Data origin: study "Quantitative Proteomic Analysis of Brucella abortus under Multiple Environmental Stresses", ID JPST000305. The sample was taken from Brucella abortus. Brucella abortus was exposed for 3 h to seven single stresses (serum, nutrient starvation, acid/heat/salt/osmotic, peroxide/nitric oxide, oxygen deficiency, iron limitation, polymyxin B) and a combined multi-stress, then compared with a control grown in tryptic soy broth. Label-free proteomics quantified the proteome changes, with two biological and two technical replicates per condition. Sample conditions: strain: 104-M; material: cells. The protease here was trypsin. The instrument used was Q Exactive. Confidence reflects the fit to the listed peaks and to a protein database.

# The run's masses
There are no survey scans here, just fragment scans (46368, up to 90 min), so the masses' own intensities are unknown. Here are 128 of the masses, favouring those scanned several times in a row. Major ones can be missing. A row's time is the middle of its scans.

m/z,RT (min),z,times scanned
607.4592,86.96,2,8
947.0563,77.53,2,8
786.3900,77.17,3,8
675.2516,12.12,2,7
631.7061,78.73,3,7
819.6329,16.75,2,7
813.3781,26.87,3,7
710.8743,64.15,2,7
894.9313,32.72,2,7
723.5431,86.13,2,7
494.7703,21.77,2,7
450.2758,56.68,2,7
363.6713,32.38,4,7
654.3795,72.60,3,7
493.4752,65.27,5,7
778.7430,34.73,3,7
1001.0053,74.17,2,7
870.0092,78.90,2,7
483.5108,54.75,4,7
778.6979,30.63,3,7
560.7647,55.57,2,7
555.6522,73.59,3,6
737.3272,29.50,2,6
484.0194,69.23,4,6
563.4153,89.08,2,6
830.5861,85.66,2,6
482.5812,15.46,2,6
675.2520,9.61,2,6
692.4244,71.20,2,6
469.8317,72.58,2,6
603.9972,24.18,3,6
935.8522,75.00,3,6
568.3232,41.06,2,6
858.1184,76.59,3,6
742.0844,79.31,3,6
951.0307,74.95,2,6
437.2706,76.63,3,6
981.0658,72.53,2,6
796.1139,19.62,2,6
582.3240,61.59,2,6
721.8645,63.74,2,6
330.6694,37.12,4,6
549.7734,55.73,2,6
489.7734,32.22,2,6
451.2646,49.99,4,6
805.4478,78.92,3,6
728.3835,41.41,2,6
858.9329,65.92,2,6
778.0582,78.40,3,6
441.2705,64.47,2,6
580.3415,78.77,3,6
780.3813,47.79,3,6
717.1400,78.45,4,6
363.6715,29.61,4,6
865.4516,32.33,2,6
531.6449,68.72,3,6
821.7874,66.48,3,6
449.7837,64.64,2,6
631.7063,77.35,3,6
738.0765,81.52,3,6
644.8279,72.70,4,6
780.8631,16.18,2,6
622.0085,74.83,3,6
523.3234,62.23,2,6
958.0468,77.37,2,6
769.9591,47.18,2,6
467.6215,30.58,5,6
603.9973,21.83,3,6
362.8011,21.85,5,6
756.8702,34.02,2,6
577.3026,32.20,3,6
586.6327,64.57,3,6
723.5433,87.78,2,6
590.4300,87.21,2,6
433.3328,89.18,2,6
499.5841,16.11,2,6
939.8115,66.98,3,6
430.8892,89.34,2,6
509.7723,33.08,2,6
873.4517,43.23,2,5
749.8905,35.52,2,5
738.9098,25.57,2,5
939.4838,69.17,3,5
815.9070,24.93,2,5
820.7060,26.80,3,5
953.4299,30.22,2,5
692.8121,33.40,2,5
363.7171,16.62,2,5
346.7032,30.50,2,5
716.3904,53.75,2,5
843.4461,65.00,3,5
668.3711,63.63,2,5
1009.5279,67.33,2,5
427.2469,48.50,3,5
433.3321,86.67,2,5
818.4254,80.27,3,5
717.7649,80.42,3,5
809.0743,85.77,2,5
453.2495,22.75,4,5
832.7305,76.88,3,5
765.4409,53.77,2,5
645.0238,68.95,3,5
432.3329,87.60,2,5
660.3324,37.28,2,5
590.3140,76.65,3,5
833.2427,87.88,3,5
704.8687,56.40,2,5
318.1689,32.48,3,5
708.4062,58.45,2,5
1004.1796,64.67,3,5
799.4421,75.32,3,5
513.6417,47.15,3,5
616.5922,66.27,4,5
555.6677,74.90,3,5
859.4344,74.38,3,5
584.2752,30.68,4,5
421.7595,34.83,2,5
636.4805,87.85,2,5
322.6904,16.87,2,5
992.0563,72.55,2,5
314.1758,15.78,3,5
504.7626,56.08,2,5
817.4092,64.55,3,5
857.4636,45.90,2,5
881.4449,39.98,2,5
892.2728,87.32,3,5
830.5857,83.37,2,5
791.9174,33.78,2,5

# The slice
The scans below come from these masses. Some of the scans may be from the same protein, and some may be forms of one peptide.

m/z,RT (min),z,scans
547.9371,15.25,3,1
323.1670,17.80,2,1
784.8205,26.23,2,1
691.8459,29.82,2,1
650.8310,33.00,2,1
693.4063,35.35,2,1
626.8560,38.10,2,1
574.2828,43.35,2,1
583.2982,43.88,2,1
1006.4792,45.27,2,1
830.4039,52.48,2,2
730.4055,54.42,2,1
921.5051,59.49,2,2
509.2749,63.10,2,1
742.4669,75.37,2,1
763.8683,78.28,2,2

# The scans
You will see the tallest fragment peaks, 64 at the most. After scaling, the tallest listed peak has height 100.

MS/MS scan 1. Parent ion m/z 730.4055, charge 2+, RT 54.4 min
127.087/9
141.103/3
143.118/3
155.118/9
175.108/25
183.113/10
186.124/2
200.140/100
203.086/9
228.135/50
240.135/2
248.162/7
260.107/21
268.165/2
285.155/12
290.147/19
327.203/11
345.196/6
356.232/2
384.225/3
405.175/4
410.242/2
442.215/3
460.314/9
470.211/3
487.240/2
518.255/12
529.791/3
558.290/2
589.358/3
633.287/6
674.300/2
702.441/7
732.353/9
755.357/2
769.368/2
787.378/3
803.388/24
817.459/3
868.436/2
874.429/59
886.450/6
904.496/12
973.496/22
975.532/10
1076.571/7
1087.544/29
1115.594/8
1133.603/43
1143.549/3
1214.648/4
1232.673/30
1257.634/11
Identified fragments:
- 248.162: y2+ +TK
- 460.314: y4+ +LV
- 589.358: y5+ +E
- 702.441: y6+ +L
- 817.459: y7+ +D
- 904.496: y8+ +S
- 975.532: y9+ +A
- 1076.571: y10+ +T
- 1133.603: y11+ +G
- 1232.673: y12+ +V
- 228.135: b2+ +NI
- 327.203: b3+ +V
- 384.225: b4+ +G
- 529.791: y10-H2O++
- 1115.594: y11-H2O+
- 1214.648: y12-H2O+
- 200.140: a2+
- 356.232: a4+
Rank 1: NIVGTASDLELVTK
Chance of being right: 0.99
From: prephenate dehydrogenase (tyrC, Q57AR6)

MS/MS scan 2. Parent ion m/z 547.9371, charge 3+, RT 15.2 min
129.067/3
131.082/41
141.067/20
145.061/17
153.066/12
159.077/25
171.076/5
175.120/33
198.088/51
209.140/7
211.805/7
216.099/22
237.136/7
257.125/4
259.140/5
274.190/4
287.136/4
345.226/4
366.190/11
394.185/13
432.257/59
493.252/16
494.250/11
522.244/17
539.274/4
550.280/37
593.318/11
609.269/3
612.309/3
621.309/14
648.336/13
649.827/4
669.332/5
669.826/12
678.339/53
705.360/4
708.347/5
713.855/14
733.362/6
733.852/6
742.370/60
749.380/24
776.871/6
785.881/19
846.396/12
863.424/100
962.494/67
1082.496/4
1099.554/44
Identified fragments: -
Rank 1: unidentified

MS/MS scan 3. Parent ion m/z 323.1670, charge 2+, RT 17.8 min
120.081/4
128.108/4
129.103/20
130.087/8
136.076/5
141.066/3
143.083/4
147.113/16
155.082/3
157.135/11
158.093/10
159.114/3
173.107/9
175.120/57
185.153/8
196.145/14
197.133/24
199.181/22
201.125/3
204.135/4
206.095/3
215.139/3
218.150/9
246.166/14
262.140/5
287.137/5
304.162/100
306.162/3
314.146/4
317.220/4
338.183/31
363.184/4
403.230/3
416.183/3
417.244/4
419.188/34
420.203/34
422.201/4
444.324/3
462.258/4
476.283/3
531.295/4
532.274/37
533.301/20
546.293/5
Identified fragments: -
Rank 1: none found

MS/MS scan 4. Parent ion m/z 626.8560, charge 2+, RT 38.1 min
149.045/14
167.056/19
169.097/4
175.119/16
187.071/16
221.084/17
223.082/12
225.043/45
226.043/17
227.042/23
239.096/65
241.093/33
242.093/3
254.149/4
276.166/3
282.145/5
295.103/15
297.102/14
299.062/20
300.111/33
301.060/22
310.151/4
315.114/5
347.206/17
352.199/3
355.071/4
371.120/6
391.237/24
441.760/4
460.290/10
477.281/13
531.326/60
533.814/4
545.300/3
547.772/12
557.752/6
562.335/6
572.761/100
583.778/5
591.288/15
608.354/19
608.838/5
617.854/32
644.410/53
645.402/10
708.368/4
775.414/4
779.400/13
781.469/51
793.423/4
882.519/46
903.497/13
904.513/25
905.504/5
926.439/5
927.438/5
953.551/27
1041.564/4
Identified fragments:
- 175.119: y1+ +R
- 276.166: y2+ +T
- 347.206: y3+ +A
- 460.290: y4+ +I
- 531.326: y5+ +A
- 644.410: y6+ +I
- 781.469: y7+ +H
- 391.237: y7++
- 882.519: y8+ +T
- 441.760: y8++
- 953.551: y9+ +A
- 477.281: y9++
- 562.335: y11++ +GL
- 187.071: b2+ +EG
- 793.423: b8+
- 282.145: b3-H2O+
- 591.288: b6-H2O+
- 775.414: b8-H2O+
- 617.854: precursor-H2O++
- 310.151: int(ATH)
- 352.199: int(THI)
Rank 1: EGLATHIAIATR
Chance of being right: 0.99
From: prephenate dehydrogenase (tyrC, Q57AR6)

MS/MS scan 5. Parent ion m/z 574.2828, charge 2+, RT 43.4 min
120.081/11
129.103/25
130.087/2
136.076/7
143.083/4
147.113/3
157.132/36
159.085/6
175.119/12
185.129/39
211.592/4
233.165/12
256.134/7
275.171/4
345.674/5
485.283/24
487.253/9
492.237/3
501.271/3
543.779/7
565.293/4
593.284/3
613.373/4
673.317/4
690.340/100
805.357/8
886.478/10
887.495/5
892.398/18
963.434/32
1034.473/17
Identified fragments:
- 175.119: y1+ +R
- 492.237: y3+ +MW
- 593.284: y4+ +T
- 690.340: y5+ +P
- 345.674: y5++
- 892.398: y7+ +SD
- 963.434: y8+ +A
- 1034.473: y9+ +A
- 185.129: b2+ +LA
- 673.317: y5-NH3+
- 157.132: a2+
- 143.083: int(AA)
Rank 1: LAASDPTMWR
Chance of being right: 0.99
From: prephenate dehydrogenase (tyrC, Q57AR6)

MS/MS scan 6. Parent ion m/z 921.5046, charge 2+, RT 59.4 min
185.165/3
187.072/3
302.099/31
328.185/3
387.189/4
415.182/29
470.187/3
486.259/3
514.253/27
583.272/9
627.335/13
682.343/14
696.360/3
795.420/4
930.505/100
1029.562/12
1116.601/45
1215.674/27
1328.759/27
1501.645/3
Identified fragments:
- 930.505: y10+
- 1029.562: y11+ +V
- 1116.601: y12+ +S
- 1215.674: y13+ +V
- 1328.759: y14+ +I
- 187.072: b2+ +DA
- 302.099: b3+ +D
- 415.182: b4+ +L
- 514.253: b5+ +V
- 627.335: b6+ +I
- 795.420: b8-H2O+
- 387.189: a4+
- 486.259: a5+
- 328.185: int(DLV)
Rank 1: DADLVIVSVPVGSSGTVAR
Chance of being right: 0.90
From: prephenate dehydrogenase (tyrC, Q57AR6)

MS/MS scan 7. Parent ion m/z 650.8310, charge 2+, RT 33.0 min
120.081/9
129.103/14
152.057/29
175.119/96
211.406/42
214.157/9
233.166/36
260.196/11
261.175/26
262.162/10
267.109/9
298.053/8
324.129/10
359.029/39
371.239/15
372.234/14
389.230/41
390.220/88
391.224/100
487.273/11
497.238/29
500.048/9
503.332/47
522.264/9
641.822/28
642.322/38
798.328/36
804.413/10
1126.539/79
Identified fragments: -
Rank 1: none found

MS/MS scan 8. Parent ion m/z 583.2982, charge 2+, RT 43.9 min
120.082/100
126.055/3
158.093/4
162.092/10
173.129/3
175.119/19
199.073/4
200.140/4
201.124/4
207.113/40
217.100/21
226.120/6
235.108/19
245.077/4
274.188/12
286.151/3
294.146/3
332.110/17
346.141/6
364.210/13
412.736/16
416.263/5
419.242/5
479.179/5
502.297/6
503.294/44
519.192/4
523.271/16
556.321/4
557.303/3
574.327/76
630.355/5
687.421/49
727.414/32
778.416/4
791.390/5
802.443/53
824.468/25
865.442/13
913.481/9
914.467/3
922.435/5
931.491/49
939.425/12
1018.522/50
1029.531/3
Identified fragments:
- 175.119: y1+ +R
- 416.263: y3+ +LQ
- 503.294: y4+ +S
- 574.327: y5+ +A
- 687.421: y6+ +L
- 802.443: y7+ +D
- 931.491: y8+ +E
- 1018.522: y9+ +S
- 235.108: b2+ +FS
- 479.179: b4+ +ED
- 158.093: y1-NH3+
- 286.151: y2-NH3+
- 556.321: y5-H2O+
- 557.303: y5-NH3+
- 913.481: y8-H2O+
- 914.467: y8-NH3+
- 217.100: b2-H2O+
- 346.141: b3-H2O+
- 207.113: a2+
- 173.129: int(SL-CO)
- 201.124: int(SL)
- 245.077: int(ED)
- 332.110: int(SED)
- 120.082: F immonium
Rank 1: FSEDLASLQR
Chance of being right: 0.99
From: prephenate dehydrogenase (tyrC, Q57AR6)
Looks chimeric with: YDKEIAAMPPQVEVR, 3+, precursor 582.64. Ions: y2+ 274.188, y4+ 502.297, y5+ 630.355, y6+ 727.414, y7+ 824.468, b8+ 922.435

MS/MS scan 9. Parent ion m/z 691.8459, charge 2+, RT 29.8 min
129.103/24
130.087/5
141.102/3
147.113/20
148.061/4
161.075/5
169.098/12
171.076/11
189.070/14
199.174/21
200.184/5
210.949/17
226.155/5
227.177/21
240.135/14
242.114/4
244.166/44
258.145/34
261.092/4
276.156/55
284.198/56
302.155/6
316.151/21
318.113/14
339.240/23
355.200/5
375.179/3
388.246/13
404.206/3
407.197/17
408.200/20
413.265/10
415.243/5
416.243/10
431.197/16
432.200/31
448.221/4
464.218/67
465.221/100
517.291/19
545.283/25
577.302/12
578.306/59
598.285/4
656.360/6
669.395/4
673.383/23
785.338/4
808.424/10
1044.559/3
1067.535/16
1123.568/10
Identified fragments:
- 148.061: y1+ +E
- 316.151: y3+ +PA
- 785.338: y8+
- 1123.568: y11+ +PLK
- 669.395: b7+
- 1067.535: b11+
- 171.076: b2-H2O+
- 242.114: b3-H2O+
Rank 1: STAPLKAPEGDPAE
Chance of being right: 0.90
From: prephenate dehydrogenase (tyrC, Q57AR6)

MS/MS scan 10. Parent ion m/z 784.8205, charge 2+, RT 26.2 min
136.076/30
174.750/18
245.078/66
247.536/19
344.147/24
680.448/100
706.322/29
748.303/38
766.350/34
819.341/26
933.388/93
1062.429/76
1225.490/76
Identified fragments:
- 748.303: y6+
- 819.341: y7+ +A
- 933.388: y8+ +N
- 1062.429: y9+ +E
- 1225.490: y10+ +Y
- 245.078: b2+ +ED
- 344.147: b3+ +V
- 136.076: Y immonium
Rank 1: EDVYENAC(+57.02)NDSPR
Chance of being right: 0.99
From: Zinc-dependent metallopeptidase (BruAb1_0264, Q57FB5)

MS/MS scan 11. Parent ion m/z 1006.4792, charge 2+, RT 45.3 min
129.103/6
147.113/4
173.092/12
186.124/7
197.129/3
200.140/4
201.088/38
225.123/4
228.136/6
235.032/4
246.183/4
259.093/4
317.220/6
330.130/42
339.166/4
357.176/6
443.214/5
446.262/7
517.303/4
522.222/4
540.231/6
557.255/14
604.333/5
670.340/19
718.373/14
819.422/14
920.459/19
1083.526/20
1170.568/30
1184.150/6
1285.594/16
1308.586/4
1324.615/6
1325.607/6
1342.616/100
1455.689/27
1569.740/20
Identified fragments:
- 147.113: y1+ +K
- 246.183: y2+ +V
- 317.220: y3+ +A
- 446.262: y4+ +E
- 517.303: y5+ +A
- 604.333: y6+ +S
- 718.373: y7+ +N
- 819.422: y8+ +T
- 920.459: y9+ +T
- 1083.526: y10+ +Y
- 1170.568: y11+ +S
- 1285.594: y12+ +D
- 1342.616: y13+ +G
- 1455.689: y14+ +L
- 1569.740: y15+ +N
- 201.088: b2+ +AE
- 330.130: b3+ +E
- 443.214: b4+ +L
- 557.255: b5+ +N
- 670.340: b6+ +L
- 129.103: y1-H2O+
- 1324.615: y13-H2O+
- 1325.607: y13-NH3+
- 540.231: b5-NH3+
- 173.092: a2+
- 200.140: int(LN-CO)
- 228.136: int(LN)
- 259.093: int(EE)
- 339.166: int(ELN-H2O)
- 357.176: int(ELN)
Rank 1: AEELNLGDSYTTNSAEAVK
Chance of being right: 0.99
From: prephenate dehydrogenase (tyrC, Q57AR6)

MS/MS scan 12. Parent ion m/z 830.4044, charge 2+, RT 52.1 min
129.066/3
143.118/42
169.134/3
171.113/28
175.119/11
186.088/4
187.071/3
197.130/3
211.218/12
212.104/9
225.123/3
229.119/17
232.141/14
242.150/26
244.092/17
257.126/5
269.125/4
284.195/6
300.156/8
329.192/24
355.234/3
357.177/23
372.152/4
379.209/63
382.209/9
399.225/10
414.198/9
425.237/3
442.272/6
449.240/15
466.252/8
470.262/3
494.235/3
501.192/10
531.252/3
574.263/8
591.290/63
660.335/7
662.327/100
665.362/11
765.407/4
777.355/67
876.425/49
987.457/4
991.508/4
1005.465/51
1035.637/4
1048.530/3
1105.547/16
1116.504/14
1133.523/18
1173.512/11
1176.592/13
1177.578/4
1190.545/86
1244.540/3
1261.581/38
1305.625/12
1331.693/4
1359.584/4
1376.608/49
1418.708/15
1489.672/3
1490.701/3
Identified fragments:
- 175.119: y1+ +R
- 232.141: y2+ +G
- 379.209: y3+ +F
- 494.235: y4+ +D
- 591.290: y5+ +P
- 662.327: y6+ +A
- 777.355: y7+ +D
- 876.425: y8+ +V
- 1005.465: y9+ +E
- 1133.523: y10+ +Q
- 1190.545: y11+ +G
- 1261.581: y12+ +A
- 1376.608: y13+ +D
- 171.113: b2+ +GI
- 284.195: b3+ +I
- 399.225: b4+ +D
- 470.262: b5+ +A
- 574.263: y5-NH3+
- 987.457: y9-H2O+
- 1116.504: y10-NH3+
- 1173.512: y11-NH3+
- 1359.584: y13-NH3+
- 143.118: a2+
- 129.066: int(AG)
- 186.088: int(GQ)
- 187.071: int(DA)
- 229.119: int(ID)
- 244.092: int(DAG)
- 257.126: int(AGQ)
- 300.156: int(IDA)
- 357.177: int(QEV)
- 372.152: int(DAGQ)
- 414.198: int(GQEV)
Rank 1: GIIDAGQEVDAPDFGR
Chance of being right: 0.99
From: prephenate dehydrogenase (tyrC, Q57AR6)
Looks chimeric with: IQIEAGGPEWLHPGR, 2+, precursor 830.44. Ions: b2+ 242.150, y3+ 329.192, b3+ 355.234, y4+ 466.252, y8+ 991.508, y9+ 1048.530, y11+ 1176.592

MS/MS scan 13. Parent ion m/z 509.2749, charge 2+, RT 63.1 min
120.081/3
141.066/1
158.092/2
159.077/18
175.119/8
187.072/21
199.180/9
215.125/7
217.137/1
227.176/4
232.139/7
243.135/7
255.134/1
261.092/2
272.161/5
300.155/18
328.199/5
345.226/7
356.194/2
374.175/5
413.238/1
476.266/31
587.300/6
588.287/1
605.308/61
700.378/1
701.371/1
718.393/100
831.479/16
Identified fragments:
- 175.119: y1+ +R
- 232.139: y2+ +G
- 345.226: y3+ +L
- 476.266: y4+ +M
- 605.308: y5+ +E
- 718.393: y6+ +L
- 831.479: y7+ +I
- 187.072: b2+ +DA
- 300.155: b3+ +I
- 413.238: b4+ +L
- 158.092: y1-NH3+
- 328.199: y3-NH3+
- 587.300: y5-H2O+
- 588.287: y5-NH3+
- 700.378: y6-H2O+
- 701.371: y6-NH3+
- 159.077: a2+
- 272.161: a3+
- 199.180: int(IL-CO)
- 227.176: int(IL)
- 243.135: int(LE)
- 261.092: int(EM)
- 374.175: int(LEM)
Rank 1: DAILEMLGR
Chance of being right: 0.99
From: prephenate dehydrogenase (tyrC, Q57AR6)

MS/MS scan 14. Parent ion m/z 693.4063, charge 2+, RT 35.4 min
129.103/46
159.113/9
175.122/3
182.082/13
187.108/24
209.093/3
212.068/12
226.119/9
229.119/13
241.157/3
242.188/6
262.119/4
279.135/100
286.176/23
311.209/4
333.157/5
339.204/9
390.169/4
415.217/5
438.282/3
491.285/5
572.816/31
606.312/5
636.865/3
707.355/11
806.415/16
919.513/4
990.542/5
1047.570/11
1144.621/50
Identified fragments:
- 491.285: y5+
- 606.312: y6+ +D
- 707.355: y7+ +T
- 919.513: y9+ +IV
- 990.542: y10+ +A
- 1047.570: y11+ +G
- 1144.621: y12+ +P
- 572.816: y12++
- 636.865: y13++ +K
- 242.188: b2+ +LK
- 129.103: y1-H2O+
- 226.119: int(PGA)
- 339.204: int(PGAI)
- 415.217: int(VTDV)
Rank 1: LKPGAIVTDVGSTK
Chance of being right: 0.99
From: prephenate dehydrogenase (tyrC, Q57AR6)

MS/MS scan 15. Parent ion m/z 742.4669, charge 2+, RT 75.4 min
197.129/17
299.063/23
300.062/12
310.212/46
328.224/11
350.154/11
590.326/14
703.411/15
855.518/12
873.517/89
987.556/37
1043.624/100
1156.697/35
Identified fragments:
- 590.326: y6+
- 703.411: y7+ +I
- 873.517: y9+ +GL
- 1043.624: y11+ +GI
- 1156.697: y12+ +I
- 328.224: b3+ +ITL
- 197.129: b2-H2O+
- 310.212: b3-H2O+
Rank 1: ITLIGIGLIGSSLAR
Chance of being right: 0.90
From: prephenate dehydrogenase (tyrC, Q57AR6)

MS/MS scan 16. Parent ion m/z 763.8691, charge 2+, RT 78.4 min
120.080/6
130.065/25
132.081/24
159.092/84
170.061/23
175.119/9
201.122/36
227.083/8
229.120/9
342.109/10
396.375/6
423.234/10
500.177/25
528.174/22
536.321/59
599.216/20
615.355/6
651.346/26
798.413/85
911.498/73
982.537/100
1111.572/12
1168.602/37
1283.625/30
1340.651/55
Identified fragments:
- 175.119: y1+ +R
- 423.234: y3+ +FT
- 536.321: y4+ +L
- 651.346: y5+ +D
- 798.413: y6+ +F
- 911.498: y7+ +L
- 982.537: y8+ +A
- 1111.572: y9+ +E
- 1168.602: y10+ +G
- 1283.625: y11+ +D
- 1340.651: y12+ +G
- 201.122: int(DL-CO)
- 229.120: int(DL)
- 120.080: F immonium
- 159.092: W immonium
Rank 1: WGDGEALFDLFTR
Chance of being right: 0.99
From: prephenate dehydrogenase (tyrC, Q57AR6)

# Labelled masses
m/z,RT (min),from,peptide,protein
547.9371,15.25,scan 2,unknown,-
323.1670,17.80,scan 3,unknown,-
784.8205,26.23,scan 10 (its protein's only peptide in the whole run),EDVYENAC(+57.02)NDSPR,Zinc-dependent metallopeptidase (Q57FB5) (rests on one peptide)
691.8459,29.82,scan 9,STAPLKAPEGDPAE,tyrC
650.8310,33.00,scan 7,unknown,-
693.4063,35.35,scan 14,LKPGAIVTDVGSTK,tyrC
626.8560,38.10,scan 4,EGLATHIAIATR,tyrC
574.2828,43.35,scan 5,LAASDPTMWR,tyrC
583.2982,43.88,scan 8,FSEDLASLQR,tyrC
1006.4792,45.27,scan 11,AEELNLGDSYTTNSAEAVK,tyrC
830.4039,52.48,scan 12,GIIDAGQEVDAPDFGR,tyrC
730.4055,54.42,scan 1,NIVGTASDLELVTK,tyrC
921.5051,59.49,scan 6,DADLVIVSVPVGSSGTVAR,tyrC
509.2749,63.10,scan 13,DAILEMLGR,tyrC
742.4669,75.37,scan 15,ITLIGIGLIGSSLAR,tyrC
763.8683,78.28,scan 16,WGDGEALFDLFTR,tyrC

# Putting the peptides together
- Scans 1, 4, 5, 6, 8, 9, 11, 12, 13, 14, 15 and 16: 12 peptides of prephenate dehydrogenase (tyrC, Q57AR6). These scans cover residues 9-23, 28-39, 47-84, 90-103, 199-212, 229-238, 246-264, 268-280, 287-302 and 308-321 of its 321 residues.